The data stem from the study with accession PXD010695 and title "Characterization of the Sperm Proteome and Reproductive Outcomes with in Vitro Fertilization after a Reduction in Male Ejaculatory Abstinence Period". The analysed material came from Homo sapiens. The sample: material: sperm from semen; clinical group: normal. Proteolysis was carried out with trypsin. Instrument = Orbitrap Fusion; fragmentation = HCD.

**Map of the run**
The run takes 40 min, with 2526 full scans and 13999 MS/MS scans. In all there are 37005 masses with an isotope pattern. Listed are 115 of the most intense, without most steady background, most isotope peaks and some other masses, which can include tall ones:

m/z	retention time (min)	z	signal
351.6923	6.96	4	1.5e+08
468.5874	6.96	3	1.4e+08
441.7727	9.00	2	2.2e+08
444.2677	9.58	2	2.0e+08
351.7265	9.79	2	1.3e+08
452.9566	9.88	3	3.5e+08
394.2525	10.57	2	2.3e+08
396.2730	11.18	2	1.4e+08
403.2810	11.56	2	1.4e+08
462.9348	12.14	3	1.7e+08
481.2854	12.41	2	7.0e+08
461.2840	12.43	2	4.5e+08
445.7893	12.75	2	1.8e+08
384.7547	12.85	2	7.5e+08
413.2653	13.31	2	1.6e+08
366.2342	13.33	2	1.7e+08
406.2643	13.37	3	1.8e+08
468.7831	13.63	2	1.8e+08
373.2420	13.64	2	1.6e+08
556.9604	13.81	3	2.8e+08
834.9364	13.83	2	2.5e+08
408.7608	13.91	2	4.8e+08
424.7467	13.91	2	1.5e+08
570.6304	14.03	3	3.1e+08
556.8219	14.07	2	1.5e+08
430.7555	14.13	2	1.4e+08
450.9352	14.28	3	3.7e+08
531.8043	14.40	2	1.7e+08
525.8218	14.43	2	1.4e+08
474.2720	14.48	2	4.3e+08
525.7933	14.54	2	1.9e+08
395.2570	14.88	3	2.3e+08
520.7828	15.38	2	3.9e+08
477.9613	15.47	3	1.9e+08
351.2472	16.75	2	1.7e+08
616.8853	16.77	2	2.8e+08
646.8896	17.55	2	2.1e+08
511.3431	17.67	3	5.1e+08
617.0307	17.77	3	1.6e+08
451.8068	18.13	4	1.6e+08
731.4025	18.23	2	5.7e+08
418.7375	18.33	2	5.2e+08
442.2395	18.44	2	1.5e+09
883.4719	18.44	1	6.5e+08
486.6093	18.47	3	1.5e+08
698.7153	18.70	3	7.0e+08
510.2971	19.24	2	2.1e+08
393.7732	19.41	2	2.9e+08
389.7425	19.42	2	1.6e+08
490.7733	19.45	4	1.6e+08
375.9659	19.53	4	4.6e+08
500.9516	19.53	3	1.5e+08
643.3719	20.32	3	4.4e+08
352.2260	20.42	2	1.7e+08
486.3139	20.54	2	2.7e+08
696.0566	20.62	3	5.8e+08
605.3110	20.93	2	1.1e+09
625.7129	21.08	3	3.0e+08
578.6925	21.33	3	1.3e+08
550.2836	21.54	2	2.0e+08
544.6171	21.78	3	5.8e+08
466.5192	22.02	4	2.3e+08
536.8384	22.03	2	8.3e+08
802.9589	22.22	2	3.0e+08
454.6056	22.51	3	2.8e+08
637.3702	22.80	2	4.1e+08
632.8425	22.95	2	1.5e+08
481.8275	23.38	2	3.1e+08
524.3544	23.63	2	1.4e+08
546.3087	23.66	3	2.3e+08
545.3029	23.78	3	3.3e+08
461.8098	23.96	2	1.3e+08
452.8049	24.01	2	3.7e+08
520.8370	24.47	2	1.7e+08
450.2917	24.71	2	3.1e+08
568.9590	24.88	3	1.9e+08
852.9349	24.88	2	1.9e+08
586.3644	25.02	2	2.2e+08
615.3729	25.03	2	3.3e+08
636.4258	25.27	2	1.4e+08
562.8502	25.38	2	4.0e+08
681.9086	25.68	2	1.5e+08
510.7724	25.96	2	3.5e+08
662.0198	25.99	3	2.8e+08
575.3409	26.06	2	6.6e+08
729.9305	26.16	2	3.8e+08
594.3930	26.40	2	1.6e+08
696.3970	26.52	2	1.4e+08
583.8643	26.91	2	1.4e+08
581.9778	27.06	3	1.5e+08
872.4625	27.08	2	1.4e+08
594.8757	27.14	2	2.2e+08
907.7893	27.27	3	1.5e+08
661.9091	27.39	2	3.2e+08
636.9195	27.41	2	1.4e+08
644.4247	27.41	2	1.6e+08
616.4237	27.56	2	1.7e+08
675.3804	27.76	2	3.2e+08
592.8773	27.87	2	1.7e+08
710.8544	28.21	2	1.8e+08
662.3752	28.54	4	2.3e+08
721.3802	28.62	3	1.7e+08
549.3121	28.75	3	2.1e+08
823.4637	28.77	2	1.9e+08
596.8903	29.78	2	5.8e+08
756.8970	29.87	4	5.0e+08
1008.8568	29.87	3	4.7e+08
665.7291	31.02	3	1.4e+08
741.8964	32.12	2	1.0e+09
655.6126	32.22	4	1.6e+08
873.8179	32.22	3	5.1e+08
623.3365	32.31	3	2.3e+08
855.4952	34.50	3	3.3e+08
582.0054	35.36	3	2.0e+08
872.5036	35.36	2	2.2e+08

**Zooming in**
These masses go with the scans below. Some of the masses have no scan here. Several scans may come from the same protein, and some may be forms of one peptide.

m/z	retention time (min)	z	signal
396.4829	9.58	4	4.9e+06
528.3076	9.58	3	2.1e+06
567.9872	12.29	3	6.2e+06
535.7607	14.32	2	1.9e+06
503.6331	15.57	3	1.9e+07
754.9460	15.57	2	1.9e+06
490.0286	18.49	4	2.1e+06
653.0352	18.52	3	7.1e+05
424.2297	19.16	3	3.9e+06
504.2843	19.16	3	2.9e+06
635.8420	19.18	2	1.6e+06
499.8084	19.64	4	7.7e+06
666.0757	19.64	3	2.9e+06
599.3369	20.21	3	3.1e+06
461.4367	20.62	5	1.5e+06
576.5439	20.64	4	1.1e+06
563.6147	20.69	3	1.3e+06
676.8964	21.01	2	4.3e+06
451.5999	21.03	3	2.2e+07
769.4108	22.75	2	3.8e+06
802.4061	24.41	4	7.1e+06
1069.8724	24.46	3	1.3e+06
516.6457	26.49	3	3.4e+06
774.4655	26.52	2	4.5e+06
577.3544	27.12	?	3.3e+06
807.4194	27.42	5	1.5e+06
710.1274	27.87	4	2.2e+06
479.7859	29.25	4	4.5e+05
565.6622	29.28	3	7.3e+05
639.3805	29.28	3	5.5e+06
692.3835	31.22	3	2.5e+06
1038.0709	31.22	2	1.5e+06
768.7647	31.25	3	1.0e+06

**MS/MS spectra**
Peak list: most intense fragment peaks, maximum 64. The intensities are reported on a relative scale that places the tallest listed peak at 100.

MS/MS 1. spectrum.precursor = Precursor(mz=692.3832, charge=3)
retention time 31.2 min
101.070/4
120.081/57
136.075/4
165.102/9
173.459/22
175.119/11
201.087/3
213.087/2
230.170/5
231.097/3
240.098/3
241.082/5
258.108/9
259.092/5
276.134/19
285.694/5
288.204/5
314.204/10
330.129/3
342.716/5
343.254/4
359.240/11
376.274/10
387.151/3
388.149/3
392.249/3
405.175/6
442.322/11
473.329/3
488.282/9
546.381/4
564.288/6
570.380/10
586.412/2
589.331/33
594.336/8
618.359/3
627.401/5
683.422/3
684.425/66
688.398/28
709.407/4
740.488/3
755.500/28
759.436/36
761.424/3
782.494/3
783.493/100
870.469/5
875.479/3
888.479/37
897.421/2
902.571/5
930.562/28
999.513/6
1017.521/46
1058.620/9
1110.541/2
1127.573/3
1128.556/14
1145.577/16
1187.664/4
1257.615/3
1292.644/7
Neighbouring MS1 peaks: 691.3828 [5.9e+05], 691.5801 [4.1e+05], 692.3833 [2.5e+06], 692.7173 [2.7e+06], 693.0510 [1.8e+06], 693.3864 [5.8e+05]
Candidate: (tmt)-LVQGGVFQEEAVTEALR - 99%
Peak assignments:
y1 +R 175.119
y2 +L 288.204
y3 +A 359.240
y4 +E 488.282
y5 +T 589.331
y6 +V 688.398
y7 +A 759.436
y8 +E 888.479
y9 +E 1017.521
y10 +Q 1145.577
y11 +F 1292.644
b1 +(tmt)-L 343.254
b2 +V 442.322
b3 +Q 570.380
b4 +G 627.401
b5 +G 684.425
b6 +V 783.493
b7 +F 930.562
b8 +Q 1058.620
b9 +E 1187.664
y8-H2O 870.469
y9-H2O 999.513
y10-H2O 1127.573
y10-NH3 1128.556
y10-H2O 2+ 564.288
a6 755.500
a7 902.571
internal EA 201.087
internal TE-H2O 213.087
internal TE 231.097
internal QE-H2O 240.098
internal EE-H2O 241.082
internal QE 258.108
internal EE 259.092
internal FQ 276.134
internal EEA 330.129
internal QEE 387.151
internal FQE 405.175
imm Q 101.070
imm F 120.081
intact tag 230.170

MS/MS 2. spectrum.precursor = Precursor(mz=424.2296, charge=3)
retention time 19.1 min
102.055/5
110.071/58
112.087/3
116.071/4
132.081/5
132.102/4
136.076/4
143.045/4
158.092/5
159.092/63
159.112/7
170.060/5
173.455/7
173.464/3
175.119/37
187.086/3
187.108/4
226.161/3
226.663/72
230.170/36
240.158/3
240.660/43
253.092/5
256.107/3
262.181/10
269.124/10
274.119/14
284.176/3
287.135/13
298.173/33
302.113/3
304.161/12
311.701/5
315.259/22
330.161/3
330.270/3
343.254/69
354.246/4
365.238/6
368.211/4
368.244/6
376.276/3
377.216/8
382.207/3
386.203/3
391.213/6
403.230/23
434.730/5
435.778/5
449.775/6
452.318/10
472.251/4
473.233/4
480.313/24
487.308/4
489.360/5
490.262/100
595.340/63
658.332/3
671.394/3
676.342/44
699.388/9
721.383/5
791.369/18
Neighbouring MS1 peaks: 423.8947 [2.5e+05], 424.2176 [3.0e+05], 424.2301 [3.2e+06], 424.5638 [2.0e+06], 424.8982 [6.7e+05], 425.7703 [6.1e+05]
Candidate: (tmt)-LHDWSVER - 99%
Peak assignments:
y1 +R 175.119
y2 +E 304.161
y3 +V 403.230
y4 +S 490.262
y5 +W 676.342
y6 +D 791.369
b1 +(tmt)-L 343.254
b2 +H 480.313
b2 2+ 240.660
b3 +D 595.340
b3 2+ 298.173
b4 2+ +W 391.213
b5 2+ +S 434.730
y1-NH3 158.092
y2-NH3 287.135
y3-NH3 386.203
y4-H2O 472.251
y4-NH3 473.233
y5-H2O 658.332
y5-NH3 2+ 330.161
b4-H2O 2+ 382.207
a1 315.259
a2 452.318
internal SV-CO 159.112
internal SV 187.108
internal HD 253.092
internal WS-H2O 256.107
internal WS 274.119
internal DW 302.113
imm E 102.055
imm H 110.071
imm R-NH3 112.087
imm W 159.092
intact tag 230.170

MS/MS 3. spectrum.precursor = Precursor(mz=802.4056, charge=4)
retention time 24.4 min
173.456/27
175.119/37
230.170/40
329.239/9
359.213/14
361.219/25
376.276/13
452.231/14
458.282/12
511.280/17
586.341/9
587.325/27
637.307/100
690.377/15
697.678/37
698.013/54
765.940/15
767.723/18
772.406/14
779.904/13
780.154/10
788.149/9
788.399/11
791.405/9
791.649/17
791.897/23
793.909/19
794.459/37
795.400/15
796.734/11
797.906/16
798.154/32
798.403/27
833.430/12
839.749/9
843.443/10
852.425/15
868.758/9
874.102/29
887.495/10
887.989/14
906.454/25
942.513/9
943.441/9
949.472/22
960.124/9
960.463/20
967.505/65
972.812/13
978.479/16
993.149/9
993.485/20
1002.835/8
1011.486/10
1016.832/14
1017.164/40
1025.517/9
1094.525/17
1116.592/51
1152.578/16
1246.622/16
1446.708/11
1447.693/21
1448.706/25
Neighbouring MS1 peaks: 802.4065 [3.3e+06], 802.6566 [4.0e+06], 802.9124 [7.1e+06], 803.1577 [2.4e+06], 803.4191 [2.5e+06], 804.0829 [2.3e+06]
Candidate: (tmt)-VEEC(cam)RGPTDC(cam)GWGK(tmt)PISESLESVR - 99%
Peak assignments:
y1 +R 175.119
y3 +SV 361.219
y6 +SLE 690.377
y8 +SE 906.454
y10 +PI 1116.592
y12 2+ +GK(tmt) 765.940
y14 2+ +GW 887.495
y15 2+ +C(cam) 967.505
y19 2+ 1152.578
y21 3+ +C(cam)R 874.102
y23 3+ +EE 960.124
b1 +(tmt)-V 329.239
b2 +E 458.282
b3 +E 587.325
b5 2+ +C(cam)R 452.231
b9 2+ 637.307
b14 3+ 697.678
b16 3+ +PI 767.723
b17 3+ +S 796.734
b18 3+ +E 839.749
b19 3+ +S 868.758
b21 3+ +LE 949.472
b22 3+ +S 978.479
precursor-H2O 4+ 797.906
precursor-NH3 4+ 798.154
intact tag 230.170
b14 3+ isotope 698.013
precursor-NH3 4+ isotope 798.403
y14 2+ isotope 887.989
y23 3+ isotope 960.463

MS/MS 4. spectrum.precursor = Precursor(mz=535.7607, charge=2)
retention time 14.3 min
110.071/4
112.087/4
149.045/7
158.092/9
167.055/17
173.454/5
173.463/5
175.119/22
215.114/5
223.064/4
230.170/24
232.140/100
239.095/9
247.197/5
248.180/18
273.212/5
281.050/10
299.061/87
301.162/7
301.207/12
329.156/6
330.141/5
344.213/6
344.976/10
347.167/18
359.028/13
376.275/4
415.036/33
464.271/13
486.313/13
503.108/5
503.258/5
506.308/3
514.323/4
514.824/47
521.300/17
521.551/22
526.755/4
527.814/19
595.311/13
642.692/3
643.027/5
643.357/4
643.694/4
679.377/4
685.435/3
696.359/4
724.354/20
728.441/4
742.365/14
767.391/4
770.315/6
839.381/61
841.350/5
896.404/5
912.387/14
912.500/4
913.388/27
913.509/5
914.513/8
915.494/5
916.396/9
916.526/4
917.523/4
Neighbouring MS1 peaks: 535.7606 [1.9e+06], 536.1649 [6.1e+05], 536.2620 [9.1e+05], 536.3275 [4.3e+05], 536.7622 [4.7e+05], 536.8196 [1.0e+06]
Candidate: (tmt)-AYMEN(deam)GR - 99%
Peak assignments:
y1 +R 175.119
y2 +G 232.140
y3 +N(deam) 347.167
y6 +YME 770.315
b1 +(tmt)-A 301.207
b2 +Y 464.271
b3 +M 595.311
b4 +E 724.354
b5 +N(deam) 839.381
b6 +G 896.404
y1-NH3 158.092
y2-NH3 215.114
y3-H2O 329.156
y3-NH3 330.141
a1 273.212
a4 696.359
precursor-H2O 2+ 526.755
imm R-NH3 112.087
intact tag 230.170

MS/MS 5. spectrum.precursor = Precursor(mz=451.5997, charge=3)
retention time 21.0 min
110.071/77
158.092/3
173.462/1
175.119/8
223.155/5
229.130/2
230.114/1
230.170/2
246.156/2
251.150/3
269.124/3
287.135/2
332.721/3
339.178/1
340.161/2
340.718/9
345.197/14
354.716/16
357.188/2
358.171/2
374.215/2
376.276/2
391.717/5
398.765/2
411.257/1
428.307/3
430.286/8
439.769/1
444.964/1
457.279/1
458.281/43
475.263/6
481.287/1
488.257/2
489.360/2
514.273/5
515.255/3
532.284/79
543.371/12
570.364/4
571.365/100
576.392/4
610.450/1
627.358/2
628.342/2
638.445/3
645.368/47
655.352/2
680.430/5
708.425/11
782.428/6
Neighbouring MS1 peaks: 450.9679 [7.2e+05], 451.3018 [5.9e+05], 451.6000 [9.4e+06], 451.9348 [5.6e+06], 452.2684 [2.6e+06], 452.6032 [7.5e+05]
Candidate: (tmt)-DLLHIGTQAR - 99%
Peak assignments:
y1 +R 175.119
y2 +A 246.156
y3 +Q 374.215
y4 +T 475.263
y5 +G 532.284
y6 +I 645.368
y7 +H 782.428
y7 2+ 391.717
b1 +(tmt)-D 345.197
b2 +L 458.281
b3 +L 571.365
b4 +H 708.425
b4 2+ 354.716
b5 2+ +I 411.257
b6 2+ +G 439.769
y1-NH3 158.092
y2-NH3 229.130
y3-NH3 357.188
y5-H2O 514.273
y5-NH3 515.255
y6-H2O 627.358
y6-NH3 628.342
b7-H2O 2+ 481.287
a2 430.286
a3 543.371
a4 680.430
internal LH-CO 223.155
internal TQ 230.114
internal LH 251.150
internal GTQ-H2O 269.124
internal GTQ 287.135
internal GTQA 358.171
imm H 110.071
intact tag 230.170

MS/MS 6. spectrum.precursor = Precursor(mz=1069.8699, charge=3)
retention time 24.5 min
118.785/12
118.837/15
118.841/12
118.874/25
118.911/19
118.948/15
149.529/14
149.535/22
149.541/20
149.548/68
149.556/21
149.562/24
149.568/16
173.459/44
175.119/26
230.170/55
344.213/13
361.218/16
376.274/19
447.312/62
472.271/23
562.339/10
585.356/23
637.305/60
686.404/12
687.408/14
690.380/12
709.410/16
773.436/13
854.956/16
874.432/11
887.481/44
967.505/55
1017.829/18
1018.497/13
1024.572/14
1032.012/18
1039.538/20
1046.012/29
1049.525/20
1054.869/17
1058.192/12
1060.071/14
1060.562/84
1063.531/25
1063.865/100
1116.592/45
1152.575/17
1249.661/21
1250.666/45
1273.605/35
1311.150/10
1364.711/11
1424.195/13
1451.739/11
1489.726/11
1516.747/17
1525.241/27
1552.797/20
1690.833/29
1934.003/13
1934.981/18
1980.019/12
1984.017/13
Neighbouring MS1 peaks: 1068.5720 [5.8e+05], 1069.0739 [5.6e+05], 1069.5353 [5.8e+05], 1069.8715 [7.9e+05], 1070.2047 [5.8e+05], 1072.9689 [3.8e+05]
Candidate: (tmt)-VEEC(cam)RGPTDC(cam)GWGK(tmt)PISESLESVR via the M+1 peak - 90%
Peak assignments:
y1 +R 175.119
y3 +SV 361.218
y6 +SLE 690.380
y10 1116.592
y14 2+ 887.481
y15 +C(cam) 1934.003
y15 2+ 967.505
y19 2+ 1152.575
b9 1273.605
b9 2+ 637.305
b14 2+ 1046.012
b23 2+ 1516.747
precursor-H2O 3+ 1063.531
precursor-NH3 3+ 1063.865
intact tag 230.170

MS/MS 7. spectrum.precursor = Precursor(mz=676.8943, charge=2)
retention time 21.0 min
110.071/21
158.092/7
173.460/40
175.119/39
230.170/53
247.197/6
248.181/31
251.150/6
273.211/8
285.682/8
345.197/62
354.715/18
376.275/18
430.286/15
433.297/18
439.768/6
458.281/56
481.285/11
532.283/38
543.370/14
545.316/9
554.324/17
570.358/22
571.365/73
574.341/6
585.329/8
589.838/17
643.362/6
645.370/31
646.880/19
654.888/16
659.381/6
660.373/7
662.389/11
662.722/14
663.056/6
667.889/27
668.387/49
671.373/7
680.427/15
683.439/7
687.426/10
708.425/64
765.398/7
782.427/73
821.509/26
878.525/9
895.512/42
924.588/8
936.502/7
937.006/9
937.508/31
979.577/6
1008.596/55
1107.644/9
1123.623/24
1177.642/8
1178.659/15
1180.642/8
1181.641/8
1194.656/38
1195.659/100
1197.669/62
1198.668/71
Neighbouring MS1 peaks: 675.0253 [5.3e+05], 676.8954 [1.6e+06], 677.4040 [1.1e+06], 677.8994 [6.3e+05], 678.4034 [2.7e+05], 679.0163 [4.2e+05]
Same neutral mass as scan 5, at another charge and at about the same time. Shared peaks include that scan's b2, b3, b4, b6 2+, y1, y5, y6 and y7.
Candidate: (tmt)-DLLHIGTQAR - 99%
Peak assignments:
y1 +R 175.119
y5 532.283
y6 +I 645.370
y7 +H 782.427
y8 +L 895.512
y9 +L 1008.596
b1 +(tmt)-D 345.197
b2 +L 458.281
b3 +L 571.365
b4 +H 708.425
b5 +I 821.509
b6 +G 878.525
b6 2+ 439.768
b7 +T 979.577
b8 +Q 1107.644
b8 2+ 554.324
b9 2+ +A 589.838
y1-NH3 158.092
y7-NH3 765.398
b7-H2O 2+ 481.285
b8-H2O 2+ 545.316
a2 430.286
a3 543.370
a4 680.427
precursor-H2O 2+ 667.889
precursor-NH3 2+ 668.387
internal LH 251.150
imm H 110.071
intact tag 230.170

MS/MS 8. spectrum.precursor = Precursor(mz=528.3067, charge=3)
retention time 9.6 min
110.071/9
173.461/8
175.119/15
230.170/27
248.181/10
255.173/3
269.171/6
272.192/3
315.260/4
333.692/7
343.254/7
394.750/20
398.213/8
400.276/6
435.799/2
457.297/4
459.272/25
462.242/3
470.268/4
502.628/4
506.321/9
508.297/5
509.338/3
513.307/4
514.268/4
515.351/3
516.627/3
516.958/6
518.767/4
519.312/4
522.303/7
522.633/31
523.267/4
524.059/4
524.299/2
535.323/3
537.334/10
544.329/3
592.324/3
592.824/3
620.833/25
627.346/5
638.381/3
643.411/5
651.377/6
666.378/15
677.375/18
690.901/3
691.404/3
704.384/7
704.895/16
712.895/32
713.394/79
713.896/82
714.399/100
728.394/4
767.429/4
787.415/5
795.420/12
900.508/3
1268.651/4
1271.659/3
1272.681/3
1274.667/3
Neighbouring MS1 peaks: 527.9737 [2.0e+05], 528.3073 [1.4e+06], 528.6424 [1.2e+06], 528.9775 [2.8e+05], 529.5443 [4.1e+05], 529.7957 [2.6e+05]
Candidate: (tmt)-LGHEEQQK(tmt)R - 99%
Peak assignments:
y1 +R 175.119
y4 2+ +QQK(tmt) 394.750
y5 2+ +E 459.272
y7 2+ +HE 592.324
y8 2+ +G 620.833
b1 +(tmt)-L 343.254
b2 +G 400.276
b3 +H 537.334
b3 2+ 269.171
b4 +E 666.378
b4 2+ 333.692
b5 +E 795.420
b5 2+ 398.213
b6 2+ +Q 462.242
b8 2+ +QK(tmt) 704.895
y2-NH3 515.351
y3-NH3 643.411
y5-NH3 900.508
a1 315.260
a3 509.338
a4 638.381
a5 767.429
precursor-H2O 3+ 522.303
precursor-NH3 3+ 522.633
imm H 110.071
intact tag 230.170
y7 2+ isotope 592.824

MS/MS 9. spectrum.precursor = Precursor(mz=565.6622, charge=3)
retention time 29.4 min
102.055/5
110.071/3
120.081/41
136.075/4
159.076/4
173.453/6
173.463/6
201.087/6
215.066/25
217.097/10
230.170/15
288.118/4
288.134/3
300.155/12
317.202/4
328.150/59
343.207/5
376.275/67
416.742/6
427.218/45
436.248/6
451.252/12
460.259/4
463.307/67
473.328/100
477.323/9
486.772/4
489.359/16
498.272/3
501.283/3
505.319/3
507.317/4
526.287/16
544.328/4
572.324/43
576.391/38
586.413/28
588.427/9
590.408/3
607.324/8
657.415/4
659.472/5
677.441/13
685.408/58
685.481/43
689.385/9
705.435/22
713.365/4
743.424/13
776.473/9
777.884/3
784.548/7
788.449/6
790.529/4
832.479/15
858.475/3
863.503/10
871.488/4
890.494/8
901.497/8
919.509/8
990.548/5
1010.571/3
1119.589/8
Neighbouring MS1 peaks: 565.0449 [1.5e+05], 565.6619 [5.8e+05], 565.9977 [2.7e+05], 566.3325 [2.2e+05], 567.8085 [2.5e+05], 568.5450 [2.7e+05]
Candidate: (tmt)-SPSAIFSAELSK(tmt) - 99%
Peak assignments:
y1 +K(tmt) 376.275
y2 +S 463.307
y3 +L 576.391
y4 +E 705.435
y5 +A 776.473
y6 +S 863.503
y7 +F 1010.571
b1 +(tmt)-S 317.202
b3 +PS 501.283
b4 +A 572.324
b5 +I 685.408
b6 +F 832.479
b7 +S 919.509
b8 +A 990.548
b9 +E 1119.589
b7-H2O 901.497
a4 544.328
a5 657.415
internal SA 159.076
internal AE 201.087
internal SAE 288.118
imm E 102.055
imm F 120.081
intact tag 230.170

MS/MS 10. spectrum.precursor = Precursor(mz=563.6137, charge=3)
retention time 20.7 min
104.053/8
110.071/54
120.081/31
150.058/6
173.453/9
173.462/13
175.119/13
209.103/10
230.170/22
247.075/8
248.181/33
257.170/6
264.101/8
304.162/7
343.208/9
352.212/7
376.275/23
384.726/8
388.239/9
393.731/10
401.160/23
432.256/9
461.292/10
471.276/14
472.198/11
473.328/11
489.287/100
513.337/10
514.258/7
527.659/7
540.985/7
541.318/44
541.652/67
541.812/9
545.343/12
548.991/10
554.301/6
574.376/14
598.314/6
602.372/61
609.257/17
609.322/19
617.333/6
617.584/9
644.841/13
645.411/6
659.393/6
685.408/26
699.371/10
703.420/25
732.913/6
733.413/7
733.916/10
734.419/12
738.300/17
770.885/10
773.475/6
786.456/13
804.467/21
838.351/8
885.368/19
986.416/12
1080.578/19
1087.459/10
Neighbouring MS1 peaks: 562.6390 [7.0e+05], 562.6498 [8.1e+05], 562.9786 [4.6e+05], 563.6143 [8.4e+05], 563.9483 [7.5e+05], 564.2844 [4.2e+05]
Candidate: (tmt)-TGTITTFEHAHNM - 99%
Peak assignments:
y1 +M 150.058
y2 +N 264.101
y3 +H 401.160
y4 +A 472.198
y5 +H 609.257
y6 +E 738.300
y7 +F 885.368
y8 +T 986.416
y9 +T 1087.459
b2 +(tmt)-TG 388.239
b3 +T 489.287
b4 +I 602.372
b5 +T 703.420
b6 +T 804.467
b8 +FE 1080.578
b9 2+ +H 609.322
b10 2+ +A 644.841
y2-NH3 247.075
b3-H2O 471.276
b5-H2O 685.408
b6-H2O 786.456
a3 461.292
a4 574.376
internal HA 209.103
imm M 104.053
imm H 110.071
imm F 120.081
intact tag 230.170

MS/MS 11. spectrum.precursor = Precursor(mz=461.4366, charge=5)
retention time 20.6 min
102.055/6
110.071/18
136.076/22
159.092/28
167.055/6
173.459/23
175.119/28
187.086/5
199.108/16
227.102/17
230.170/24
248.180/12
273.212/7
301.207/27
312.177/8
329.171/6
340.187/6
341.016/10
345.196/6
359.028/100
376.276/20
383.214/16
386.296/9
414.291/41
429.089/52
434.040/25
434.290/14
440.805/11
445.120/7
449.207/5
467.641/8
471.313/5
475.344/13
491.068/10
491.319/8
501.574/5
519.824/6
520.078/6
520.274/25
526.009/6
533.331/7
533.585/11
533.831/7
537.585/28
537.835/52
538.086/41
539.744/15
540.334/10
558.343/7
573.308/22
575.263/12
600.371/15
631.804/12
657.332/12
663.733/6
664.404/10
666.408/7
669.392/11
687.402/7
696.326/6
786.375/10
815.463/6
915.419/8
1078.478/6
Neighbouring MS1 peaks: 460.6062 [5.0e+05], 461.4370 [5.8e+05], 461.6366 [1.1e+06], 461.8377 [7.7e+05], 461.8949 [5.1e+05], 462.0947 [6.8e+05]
Candidate: (tmt)-AIWSQPELAYEEHHAHR - 99%
Peak assignments:
y1 +R 175.119
y2 +H 312.177
y3 +A 383.214
y4 +H 520.274
y5 +H 657.332
y5 2+ 329.171
y6 +E 786.375
y7 +E 915.419
y8 +Y 1078.478
y8 2+ 539.744
y9 2+ +A 575.263
y10 2+ +L 631.804
y11 2+ +E 696.326
b1 +(tmt)-A 301.207
b2 +I 414.291
b3 +W 600.371
b4 +S 687.402
b5 +Q 815.463
y7-H2O 2+ 449.207
b4-H2O 669.392
a1 273.212
a2 386.296
internal PEL 340.187
imm E 102.055
imm H 110.071
imm Y 136.076
imm W 159.092
intact tag 230.170

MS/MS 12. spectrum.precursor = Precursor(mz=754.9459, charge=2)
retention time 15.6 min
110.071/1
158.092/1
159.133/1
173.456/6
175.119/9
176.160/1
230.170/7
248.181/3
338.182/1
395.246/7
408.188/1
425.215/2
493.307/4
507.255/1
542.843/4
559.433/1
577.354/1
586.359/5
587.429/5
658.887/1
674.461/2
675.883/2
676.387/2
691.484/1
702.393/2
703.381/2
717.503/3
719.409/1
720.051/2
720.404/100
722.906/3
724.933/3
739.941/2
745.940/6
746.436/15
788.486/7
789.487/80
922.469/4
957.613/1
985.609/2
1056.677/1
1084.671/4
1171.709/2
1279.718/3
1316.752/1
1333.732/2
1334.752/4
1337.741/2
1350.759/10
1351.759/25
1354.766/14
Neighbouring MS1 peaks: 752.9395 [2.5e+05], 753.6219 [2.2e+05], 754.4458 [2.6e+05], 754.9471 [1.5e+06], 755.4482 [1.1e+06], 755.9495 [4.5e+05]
Candidate: (tmt)-K(tmt)SDPVVSYR - 99%
Peak assignments:
y1 +R 175.119
y2 +Y 338.182
y3 +S 425.215
y6 +PVV 720.404
y8 +SD 922.469
b1 +(tmt)-K(tmt) 587.429
b2 +S 674.461
b3 +D 789.487
b5 +PV 985.609
b5 2+ 493.307
b6 +V 1084.671
b6 2+ 542.843
b7 +S 1171.709
b7 2+ 586.359
y1-NH3 158.092
y3-NH3 408.188
y4-NH3 507.255
y6-H2O 702.393
y6-NH3 703.381
b7-H2O 2+ 577.354
b8-H2O 1316.752
b8-H2O 2+ 658.887
a1 559.433
a5 957.613
a6 1056.677
precursor-H2O 2+ 745.940
precursor-NH3 2+ 746.436
intact tag 230.170

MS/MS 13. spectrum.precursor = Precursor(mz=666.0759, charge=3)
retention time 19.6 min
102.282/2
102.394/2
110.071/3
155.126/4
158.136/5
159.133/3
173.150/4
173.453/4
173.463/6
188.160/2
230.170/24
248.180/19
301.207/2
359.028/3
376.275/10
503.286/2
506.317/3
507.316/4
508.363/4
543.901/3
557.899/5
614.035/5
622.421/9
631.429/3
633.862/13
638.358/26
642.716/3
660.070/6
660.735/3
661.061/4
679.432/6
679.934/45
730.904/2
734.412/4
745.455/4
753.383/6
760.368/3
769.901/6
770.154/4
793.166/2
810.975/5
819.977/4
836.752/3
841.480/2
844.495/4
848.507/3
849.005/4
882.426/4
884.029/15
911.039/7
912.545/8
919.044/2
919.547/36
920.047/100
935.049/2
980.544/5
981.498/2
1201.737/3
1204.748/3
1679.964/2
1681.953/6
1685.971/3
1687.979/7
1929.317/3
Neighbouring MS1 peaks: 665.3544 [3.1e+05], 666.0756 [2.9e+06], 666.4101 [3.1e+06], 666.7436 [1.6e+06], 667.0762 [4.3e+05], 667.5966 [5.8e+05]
Candidate: (tmt)-AK(tmt)K(tmt)VEDMMK(tmt) - 99%
Peak assignments:
y1 +K(tmt) 376.275
y2 +M 507.316
y3 +M 638.358
y4 +D 753.383
y5 +E 882.426
y6 +V 981.498
y8 2+ +K(tmt)K(tmt) 848.507
b1 +(tmt)-A 301.207
b3 2+ +K(tmt)K(tmt) 508.363
b4 2+ +V 557.899
b5 2+ +E 622.421
b6 2+ +D 679.934
b7 2+ +M 745.455
b8 2+ +M 810.975
precursor-H2O 3+ 660.070
intact tag 230.170
y8 2+ isotope 849.005

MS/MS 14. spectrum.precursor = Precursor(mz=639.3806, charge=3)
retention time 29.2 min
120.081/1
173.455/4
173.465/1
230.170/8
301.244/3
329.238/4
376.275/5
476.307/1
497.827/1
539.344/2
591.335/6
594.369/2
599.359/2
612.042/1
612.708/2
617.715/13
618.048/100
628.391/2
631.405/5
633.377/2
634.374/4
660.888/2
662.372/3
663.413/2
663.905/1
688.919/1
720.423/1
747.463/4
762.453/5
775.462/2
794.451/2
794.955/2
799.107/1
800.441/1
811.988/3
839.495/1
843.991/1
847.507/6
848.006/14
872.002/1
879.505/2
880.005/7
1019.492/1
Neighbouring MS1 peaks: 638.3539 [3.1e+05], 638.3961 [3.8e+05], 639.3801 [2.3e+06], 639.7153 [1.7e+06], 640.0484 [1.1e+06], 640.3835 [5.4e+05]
Candidate: (tmt)-VFDAIM(ox)NFK(tmt)K(tmt) - 90%
Peak assignments:
y1 +K(tmt) 376.275
y4 2+ +NFK(tmt) 497.827
y7 2+ +AIM(ox) 663.413
y9 2+ +FD 794.451
b1 +(tmt)-V 329.238
b2 +F 476.307
b3 +D 591.335
b4 +A 662.372
b5 +I 775.462
y7-CH4SO 2+ 631.405
y9-CH4SO 2+ 762.453
a1 301.244
a4 634.374
a5 747.463
precursor-CH4SO 3+ 618.048
precursor-H2O 3+ 633.377
imm F 120.081
intact tag 230.170
y9 2+ isotope 794.955

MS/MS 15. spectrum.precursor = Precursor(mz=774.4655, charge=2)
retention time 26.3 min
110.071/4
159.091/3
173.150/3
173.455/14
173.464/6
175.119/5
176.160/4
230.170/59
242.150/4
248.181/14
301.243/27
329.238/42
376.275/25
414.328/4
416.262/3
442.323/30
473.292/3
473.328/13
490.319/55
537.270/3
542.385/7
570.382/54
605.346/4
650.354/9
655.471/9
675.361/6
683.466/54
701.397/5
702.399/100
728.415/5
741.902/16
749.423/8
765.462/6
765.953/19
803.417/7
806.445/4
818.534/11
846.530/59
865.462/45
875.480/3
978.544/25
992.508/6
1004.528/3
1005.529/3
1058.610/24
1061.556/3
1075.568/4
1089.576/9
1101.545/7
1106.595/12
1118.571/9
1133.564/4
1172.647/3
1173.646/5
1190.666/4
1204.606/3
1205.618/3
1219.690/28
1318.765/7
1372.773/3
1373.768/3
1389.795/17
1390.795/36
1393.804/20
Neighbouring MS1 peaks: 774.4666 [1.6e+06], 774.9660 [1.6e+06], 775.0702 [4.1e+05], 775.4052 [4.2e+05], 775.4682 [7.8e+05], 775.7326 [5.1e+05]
Candidate: (tmt)-VLQLYPN(deam)NK(tmt) - 99%
Peak assignments:
y1 +K(tmt) 376.275
y2 +N 490.319
y3 +N(deam) 605.346
y4 +P 702.399
y5 +Y 865.462
y6 +L 978.544
y7 +Q 1106.595
y8 +L 1219.690
b1 +(tmt)-V 329.238
b2 +L 442.323
b3 +Q 570.382
b4 +L 683.466
b5 +Y 846.530
b7 +PN(deam) 1058.610
b8 +N 1172.647
y2-NH3 473.292
y7-NH3 1089.576
a1 301.243
a2 414.328
a3 542.385
a4 655.471
a5 818.534
precursor-H2O 2+ 765.462
precursor-NH3 2+ 765.953
internal LQ 242.150
intact tag 230.170

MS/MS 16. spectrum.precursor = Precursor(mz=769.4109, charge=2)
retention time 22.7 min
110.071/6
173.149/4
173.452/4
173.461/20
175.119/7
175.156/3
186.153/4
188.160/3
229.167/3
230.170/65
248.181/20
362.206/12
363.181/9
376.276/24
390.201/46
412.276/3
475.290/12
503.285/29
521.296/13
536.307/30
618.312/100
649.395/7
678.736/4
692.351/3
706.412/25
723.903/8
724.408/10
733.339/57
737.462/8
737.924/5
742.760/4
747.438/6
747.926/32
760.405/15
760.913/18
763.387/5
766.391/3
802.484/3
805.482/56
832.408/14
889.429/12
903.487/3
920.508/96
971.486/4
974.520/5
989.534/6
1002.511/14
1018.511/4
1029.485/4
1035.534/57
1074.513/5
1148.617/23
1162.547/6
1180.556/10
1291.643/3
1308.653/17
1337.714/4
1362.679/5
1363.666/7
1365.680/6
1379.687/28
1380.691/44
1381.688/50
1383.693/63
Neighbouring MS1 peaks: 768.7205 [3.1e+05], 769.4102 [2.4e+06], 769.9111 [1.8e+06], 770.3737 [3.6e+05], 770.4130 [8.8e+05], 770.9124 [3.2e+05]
Candidate: (tmt)-C(cam)LN(deam)DVGIC(cam)K(tmt) - 99%
Peak assignments:
y1 +K(tmt) 376.276
y2 +C(cam) 536.307
y3 +I 649.395
y4 +G 706.412
y5 +V 805.482
y6 +D 920.508
y7 +N(deam) 1035.534
y8 +L 1148.617
b1 +(tmt)-C(cam) 390.201
b2 +L 503.285
b3 +N(deam) 618.312
b4 +D 733.339
b5 +V 832.408
b6 +G 889.429
b7 +I 1002.511
b8 +C(cam) 1162.547
y6-NH3 903.487
y7-NH3 1018.511
a1 362.206
a2 475.290
a7 974.520
precursor-H2O 2+ 760.405
intact tag 230.170
precursor-H2O 2+ isotope 760.913

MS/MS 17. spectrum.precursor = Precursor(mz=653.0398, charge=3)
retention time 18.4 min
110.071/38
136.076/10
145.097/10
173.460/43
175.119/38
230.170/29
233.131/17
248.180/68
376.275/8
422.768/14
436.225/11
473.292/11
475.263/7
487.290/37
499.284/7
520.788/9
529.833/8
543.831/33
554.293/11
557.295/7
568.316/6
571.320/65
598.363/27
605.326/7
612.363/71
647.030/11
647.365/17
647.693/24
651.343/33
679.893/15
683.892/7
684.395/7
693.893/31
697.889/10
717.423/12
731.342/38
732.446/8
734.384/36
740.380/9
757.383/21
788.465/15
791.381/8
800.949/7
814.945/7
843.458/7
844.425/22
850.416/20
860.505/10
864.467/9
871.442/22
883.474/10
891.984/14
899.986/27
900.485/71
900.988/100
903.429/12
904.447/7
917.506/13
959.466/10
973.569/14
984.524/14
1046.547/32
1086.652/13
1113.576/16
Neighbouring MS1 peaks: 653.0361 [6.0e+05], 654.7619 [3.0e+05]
Candidate: (tmt)-GK(tmt)AEELHYPLGER - 90%
Peak assignments:
y1 +R 175.119
y5 571.320
y6 +Y 734.384
y7 +H 871.442
y7 2+ 436.225
y8 +L 984.524
y9 +E 1113.576
b4 2+ 422.768
b5 +E 973.569
b5 2+ 487.290
b6 +L 1086.652
b6 2+ 543.831
b7 2+ +H 612.363
b8 2+ +Y 693.893
y5-NH3 554.293
b12-NH3 2+ 883.474
precursor-H2O 3+ 647.030
precursor-NH3 3+ 647.365
imm H 110.071
imm Y 136.076
intact tag 230.170
precursor-NH3 3+ isotope 647.693

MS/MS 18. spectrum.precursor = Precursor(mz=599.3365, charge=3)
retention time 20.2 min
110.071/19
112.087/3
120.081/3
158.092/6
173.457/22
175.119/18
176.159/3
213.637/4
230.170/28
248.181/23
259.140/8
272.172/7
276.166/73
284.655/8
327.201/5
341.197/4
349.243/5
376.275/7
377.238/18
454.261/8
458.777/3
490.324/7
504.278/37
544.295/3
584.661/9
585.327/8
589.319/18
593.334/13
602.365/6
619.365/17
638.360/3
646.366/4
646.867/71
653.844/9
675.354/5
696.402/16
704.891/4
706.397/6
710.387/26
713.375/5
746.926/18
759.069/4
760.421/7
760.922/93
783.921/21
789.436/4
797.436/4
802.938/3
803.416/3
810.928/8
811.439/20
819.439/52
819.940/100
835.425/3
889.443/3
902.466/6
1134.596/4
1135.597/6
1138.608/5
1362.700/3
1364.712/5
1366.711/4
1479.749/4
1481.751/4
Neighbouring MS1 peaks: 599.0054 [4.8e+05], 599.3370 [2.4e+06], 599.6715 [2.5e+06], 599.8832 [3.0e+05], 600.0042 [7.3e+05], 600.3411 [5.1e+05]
Candidate: (tmt)-FLESGGK(tmt)DVETR - 99%
Peak assignments:
y1 +R 175.119
y2 +T 276.166
y4 +VE 504.278
y9 2+ 589.319
y10 2+ +E 653.844
y11 2+ +L 710.387
b1 +(tmt)-F 377.238
b2 +L 490.324
b3 +E 619.365
b4 +S 706.397
b8 2+ 646.867
b9 2+ +V 696.402
b10 2+ +E 760.922
b11 2+ +T 811.439
y1-NH3 158.092
y2-NH3 259.140
b11-NH3 2+ 802.938
a1 349.243
precursor-H2O 3+ 593.334
imm R-NH3 112.087
imm F 120.081
intact tag 230.170

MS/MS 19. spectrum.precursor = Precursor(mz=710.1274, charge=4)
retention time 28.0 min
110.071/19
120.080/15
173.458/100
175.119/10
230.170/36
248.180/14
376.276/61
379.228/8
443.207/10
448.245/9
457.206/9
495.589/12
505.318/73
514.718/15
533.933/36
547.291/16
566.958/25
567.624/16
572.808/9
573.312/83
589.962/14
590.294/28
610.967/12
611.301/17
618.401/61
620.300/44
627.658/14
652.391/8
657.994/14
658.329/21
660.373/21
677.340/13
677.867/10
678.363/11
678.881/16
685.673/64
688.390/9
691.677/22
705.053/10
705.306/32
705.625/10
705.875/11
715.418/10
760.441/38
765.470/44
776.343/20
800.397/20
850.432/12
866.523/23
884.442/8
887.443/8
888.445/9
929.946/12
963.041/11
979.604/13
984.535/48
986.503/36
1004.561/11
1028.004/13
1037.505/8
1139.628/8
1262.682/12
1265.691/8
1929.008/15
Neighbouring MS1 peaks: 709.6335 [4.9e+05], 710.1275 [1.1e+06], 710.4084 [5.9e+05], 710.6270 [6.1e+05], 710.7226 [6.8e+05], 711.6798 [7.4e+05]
Candidate: (tmt)-AC(cam)EDAHDVK(tmt)DVC(cam)LTFLEK(tmt) - 99%
Peak assignments:
y1 +K(tmt) 376.276
y2 +E 505.318
y3 +L 618.401
y4 +F 765.470
y5 +T 866.523
y6 +L 979.604
y7 +C(cam) 1139.628
y12 2+ 963.041
b4 705.306
b5 +A 776.343
b6 2+ +H 457.206
b7 2+ +D 514.718
b9 3+ +VK(tmt) 495.589
b10 2+ +D 800.397
b10 3+ 533.933
b11 3+ +V 566.958
b12 2+ +C(cam) 929.946
b12 3+ 620.300
b13 3+ +L 657.994
b14 3+ +T 691.677
b14-H2O 2+ 1028.004
precursor-H2O 4+ 705.625
precursor-NH3 4+ 705.875
imm H 110.071
imm F 120.080
intact tag 230.170
b13 3+ isotope 658.329

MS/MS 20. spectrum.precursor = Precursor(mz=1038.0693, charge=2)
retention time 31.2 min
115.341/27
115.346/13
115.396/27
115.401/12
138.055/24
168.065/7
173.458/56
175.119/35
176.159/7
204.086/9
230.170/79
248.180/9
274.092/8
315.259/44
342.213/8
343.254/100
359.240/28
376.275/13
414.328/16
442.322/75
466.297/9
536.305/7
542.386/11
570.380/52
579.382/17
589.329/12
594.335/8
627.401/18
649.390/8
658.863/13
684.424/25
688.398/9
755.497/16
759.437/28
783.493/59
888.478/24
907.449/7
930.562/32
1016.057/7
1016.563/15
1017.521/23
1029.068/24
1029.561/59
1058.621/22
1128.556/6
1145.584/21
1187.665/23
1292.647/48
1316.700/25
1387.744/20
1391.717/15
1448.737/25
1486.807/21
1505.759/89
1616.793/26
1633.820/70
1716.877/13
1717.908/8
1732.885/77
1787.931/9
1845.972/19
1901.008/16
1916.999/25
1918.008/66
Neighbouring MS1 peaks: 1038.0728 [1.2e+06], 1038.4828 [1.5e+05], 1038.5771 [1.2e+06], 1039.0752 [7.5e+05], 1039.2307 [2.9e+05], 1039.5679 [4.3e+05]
Same neutral mass as scan 1, at another charge and at about the same time. Recurring here: that scan's y3, y5, y6, y7, y8, y9, y10 and y11.
Candidate: (tmt)-LVQGGVFQEEAVTEALR - 99%
Peak assignments:
y1 +R 175.119
y3 +AL 359.240
y5 +TE 589.329
y6 +V 688.398
y7 +A 759.437
y8 +E 888.478
y9 +E 1017.521
y10 +Q 1145.584
y11 +F 1292.647
y12 +V 1391.717
y13 +G 1448.737
y14 +G 1505.759
y15 +Q 1633.820
y16 +V 1732.885
b1 +(tmt)-L 343.254
b2 +V 442.322
b3 +Q 570.380
b4 +G 627.401
b5 +G 684.424
b6 +V 783.493
b7 +F 930.562
b8 +Q 1058.621
b9 +E 1187.665
b10 +E 1316.700
b11 +A 1387.744
b12 +V 1486.807
b15 +TEA 1787.931
b16 +L 1901.008
y3-NH3 342.213
y10-NH3 1128.556
y15-NH3 1616.793
a1 315.259
a2 414.328
a3 542.386
a6 755.497
precursor-H2O 2+ 1029.068
precursor-NH3 2+ 1029.561
intact tag 230.170

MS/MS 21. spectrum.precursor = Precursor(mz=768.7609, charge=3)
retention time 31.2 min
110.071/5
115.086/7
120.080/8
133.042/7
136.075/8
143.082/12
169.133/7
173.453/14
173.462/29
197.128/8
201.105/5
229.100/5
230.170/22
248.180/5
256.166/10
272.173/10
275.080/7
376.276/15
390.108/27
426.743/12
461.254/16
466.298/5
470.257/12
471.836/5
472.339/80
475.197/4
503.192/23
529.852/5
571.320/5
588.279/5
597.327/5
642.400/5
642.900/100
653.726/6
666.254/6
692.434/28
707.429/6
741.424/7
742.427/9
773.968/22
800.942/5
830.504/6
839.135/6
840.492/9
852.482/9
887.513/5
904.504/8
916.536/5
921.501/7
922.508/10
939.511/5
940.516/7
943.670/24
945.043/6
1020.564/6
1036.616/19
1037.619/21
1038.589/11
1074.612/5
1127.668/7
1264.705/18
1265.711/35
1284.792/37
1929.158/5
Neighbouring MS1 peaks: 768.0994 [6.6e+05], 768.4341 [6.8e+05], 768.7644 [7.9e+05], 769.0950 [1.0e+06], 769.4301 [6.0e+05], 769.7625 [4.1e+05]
Candidate: (tmt)-HVGTLDSVPMPVVGILGEPR via the M+2 peak - 90%
Peak assignments:
y2 +PR 272.173
y5 +LGE 571.320
y7 +GI 741.424
y8 +V 840.492
y10 +PV 1036.616
y12 +PM 1264.705
b2 +(tmt)-HV 466.298
b6 852.482
b6 2+ 426.743
b7 +S 939.511
b7 2+ 470.257
b8 +V 1038.589
b7-H2O 921.501
b7-H2O 2+ 461.254
b8-H2O 1020.564
b14-H2O 2+ 800.942
imm H 110.071
intact tag 230.170
y7 isotope 742.427
b7-H2O isotope 922.508
b7 isotope 940.516
y10 isotope 1037.619
y12 isotope 1265.711

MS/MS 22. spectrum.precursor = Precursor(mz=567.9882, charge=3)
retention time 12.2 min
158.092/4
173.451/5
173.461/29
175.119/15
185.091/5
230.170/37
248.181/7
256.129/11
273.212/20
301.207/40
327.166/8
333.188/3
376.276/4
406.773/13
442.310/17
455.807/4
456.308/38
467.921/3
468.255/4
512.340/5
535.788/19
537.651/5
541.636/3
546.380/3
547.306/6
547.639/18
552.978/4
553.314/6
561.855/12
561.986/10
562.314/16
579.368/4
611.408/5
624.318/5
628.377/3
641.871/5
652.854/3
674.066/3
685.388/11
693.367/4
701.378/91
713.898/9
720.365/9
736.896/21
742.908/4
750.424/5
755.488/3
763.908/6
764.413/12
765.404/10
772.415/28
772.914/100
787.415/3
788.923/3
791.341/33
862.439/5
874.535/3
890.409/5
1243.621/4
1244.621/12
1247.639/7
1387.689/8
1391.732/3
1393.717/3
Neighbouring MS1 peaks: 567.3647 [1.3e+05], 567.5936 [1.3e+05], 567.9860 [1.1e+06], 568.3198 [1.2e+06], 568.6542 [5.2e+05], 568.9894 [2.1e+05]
Candidate: (tmt)-APGK(tmt)VPNC(cam)SGTR - 99%
Peak assignments:
y1 +R 175.119
y3 +GT 333.188
y7 791.341
y8 +V 890.409
y10 2+ +GK(tmt) 652.854
y11 2+ +P 701.378
y11 3+ 467.921
b1 +(tmt)-A 301.207
b4 2+ +PGK(tmt) 406.773
b5 2+ +V 456.308
b7 2+ +PN 561.855
b8 2+ +C(cam) 641.871
b9 2+ +S 685.388
b10 2+ +G 713.898
y1-NH3 158.092
a1 273.212
precursor-H2O 3+ 561.986
precursor-NH3 3+ 562.314
internal PGK(tmt) 512.340
internal PGK(tmt)V 611.408
intact tag 230.170
y11 3+ isotope 468.255

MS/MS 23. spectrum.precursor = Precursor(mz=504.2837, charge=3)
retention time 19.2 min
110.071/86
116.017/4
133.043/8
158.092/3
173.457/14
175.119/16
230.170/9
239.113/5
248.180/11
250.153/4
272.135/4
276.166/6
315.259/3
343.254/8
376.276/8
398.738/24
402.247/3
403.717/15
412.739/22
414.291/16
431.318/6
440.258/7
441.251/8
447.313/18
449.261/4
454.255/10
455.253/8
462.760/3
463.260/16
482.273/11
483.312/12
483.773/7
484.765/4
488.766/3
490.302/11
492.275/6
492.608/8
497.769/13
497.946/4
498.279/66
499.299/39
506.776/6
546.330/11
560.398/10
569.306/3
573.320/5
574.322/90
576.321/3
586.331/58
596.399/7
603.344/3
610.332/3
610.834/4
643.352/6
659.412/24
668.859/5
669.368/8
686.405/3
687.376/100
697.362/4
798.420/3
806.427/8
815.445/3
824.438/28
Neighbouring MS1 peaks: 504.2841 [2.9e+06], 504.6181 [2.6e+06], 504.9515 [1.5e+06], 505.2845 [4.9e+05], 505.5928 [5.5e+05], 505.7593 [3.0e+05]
Candidate: (tmt)-LAC(cam)IHTSPLNR - 99%
Peak assignments:
y1 +R 175.119
y3 +LN 402.247
y4 +P 499.299
y4 2+ 250.153
y5 +S 586.331
y6 +T 687.376
y7 +H 824.438
b1 +(tmt)-L 343.254
b2 +A 414.291
b3 +C(cam) 574.322
b5 2+ +IH 412.739
b6 2+ +T 463.260
b7 2+ +S 506.776
b10 2+ +PLN 668.859
y1-NH3 158.092
y2-NH3 272.135
y4-NH3 482.273
y5-NH3 569.306
y6-H2O 669.368
y7-H2O 806.427
y7-H2O 2+ 403.717
b6-H2O 2+ 454.255
b7-H2O 2+ 497.769
a1 315.259
a3 546.330
precursor-H2O 3+ 498.279
internal HT 239.113
imm H 110.071
imm C(cam) 133.043
intact tag 230.170

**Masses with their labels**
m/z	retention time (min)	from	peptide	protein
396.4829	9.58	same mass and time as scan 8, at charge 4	(tmt)-LGHEEQQK(tmt)R	RCN2
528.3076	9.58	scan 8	(tmt)-LGHEEQQK(tmt)R	RCN2
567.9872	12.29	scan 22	(tmt)-APGK(tmt)VPNC(cam)SGTR	OPLAH
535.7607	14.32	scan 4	(tmt)-AYMEN(deam)GR	PM20D2
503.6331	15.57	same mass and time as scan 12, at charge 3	(tmt)-K(tmt)SDPVVSYR	EEF2
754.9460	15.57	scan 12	(tmt)-K(tmt)SDPVVSYR	EEF2
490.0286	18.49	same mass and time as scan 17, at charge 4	(tmt)-GK(tmt)AEELHYPLGER	RCN2
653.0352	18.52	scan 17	(tmt)-GK(tmt)AEELHYPLGER	RCN2
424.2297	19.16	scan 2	(tmt)-LHDWSVER	ANKEF1
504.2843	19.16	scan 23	(tmt)-LAC(cam)IHTSPLNR	SPACA1
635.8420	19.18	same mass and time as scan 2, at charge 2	(tmt)-LHDWSVER	ANKEF1
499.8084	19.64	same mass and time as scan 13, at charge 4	(tmt)-AK(tmt)K(tmt)VEDMMK(tmt)	EEF2
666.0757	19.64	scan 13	(tmt)-AK(tmt)K(tmt)VEDMMK(tmt)	EEF2
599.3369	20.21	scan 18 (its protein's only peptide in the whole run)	(tmt)-FLESGGK(tmt)DVETR	GULP1 (rests on one peptide)
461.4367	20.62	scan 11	(tmt)-AIWSQPELAYEEHHAHR	PM20D2
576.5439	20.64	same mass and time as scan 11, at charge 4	(tmt)-AIWSQPELAYEEHHAHR	PM20D2
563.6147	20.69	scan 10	(tmt)-TGTITTFEHAHNM	EEF2
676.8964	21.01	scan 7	(tmt)-DLLHIGTQAR	OPLAH
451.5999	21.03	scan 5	(tmt)-DLLHIGTQAR	OPLAH
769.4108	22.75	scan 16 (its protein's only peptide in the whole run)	(tmt)-C(cam)LN(deam)DVGIC(cam)K(tmt)	DEFB126 (rests on one peptide)
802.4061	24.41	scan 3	(tmt)-VEEC(cam)RGPTDC(cam)GWGK(tmt)PISESLESVR	SPACA1
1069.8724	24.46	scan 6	(tmt)-VEEC(cam)RGPTDC(cam)GWGK(tmt)PISESLESVR via the M+1 peak	SPACA1
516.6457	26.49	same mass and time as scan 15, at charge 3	(tmt)-VLQLYPN(deam)NK(tmt)	FKBP4
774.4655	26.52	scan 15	(tmt)-VLQLYPN(deam)NK(tmt)	FKBP4
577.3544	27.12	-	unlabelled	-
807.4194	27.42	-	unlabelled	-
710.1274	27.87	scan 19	(tmt)-AC(cam)EDAHDVK(tmt)DVC(cam)LTFLEK(tmt)	ANKEF1
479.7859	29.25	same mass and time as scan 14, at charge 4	(tmt)-VFDAIM(ox)NFK(tmt)K(tmt)	EEF2
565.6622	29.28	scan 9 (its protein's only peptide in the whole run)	(tmt)-SPSAIFSAELSK(tmt)	RTN4 (rests on one peptide)
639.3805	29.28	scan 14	(tmt)-VFDAIM(ox)NFK(tmt)K(tmt)	EEF2
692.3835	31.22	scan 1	(tmt)-LVQGGVFQEEAVTEALR	OPLAH
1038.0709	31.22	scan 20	(tmt)-LVQGGVFQEEAVTEALR	OPLAH
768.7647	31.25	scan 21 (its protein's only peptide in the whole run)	(tmt)-HVGTLDSVPMPVVGILGEPR via the M+2 peak	PPP1R36 (rests on one peptide)

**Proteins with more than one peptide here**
- Scans 1, 5, 7, 20 and 22: 3 peptides of 5-oxoprolinase (OPLAH, O14841). These scans cover residues 106-115 and 886-914 of its 1288 residues.
- Scans 2 and 19: 2 peptides of Ankyrin repeat and EF-hand domain-containing protein 1 (ANKEF1, Q9NU02). These scans cover residues 156-173 and 329-336 of its 776 residues.
- Scans 3, 6 and 23: 2 peptides of Sperm acrosome membrane-associated protein 1 (SPACA1, Q9HBV2). These scans cover residues 112-146 of its 294 residues.
- Scans 4 and 11: 2 peptides of Xaa-Arg dipeptidase (PM20D2, Q8IYS1). These scans cover residues 44-60 and 326-332 of its 436 residues.
- Scans 8 and 17: 2 peptides of Reticulocalbin-2 (RCN2, Q14257). These scans cover residues 23-35 and 57-65 of its 317 residues.
- Scans 10, 12, 13 and 14: 4 peptides of Elongation factor 2 (EEF2, P13639). These scans cover residues 250-258, 300-309, 482-494 and 572-580 of its 858 residues.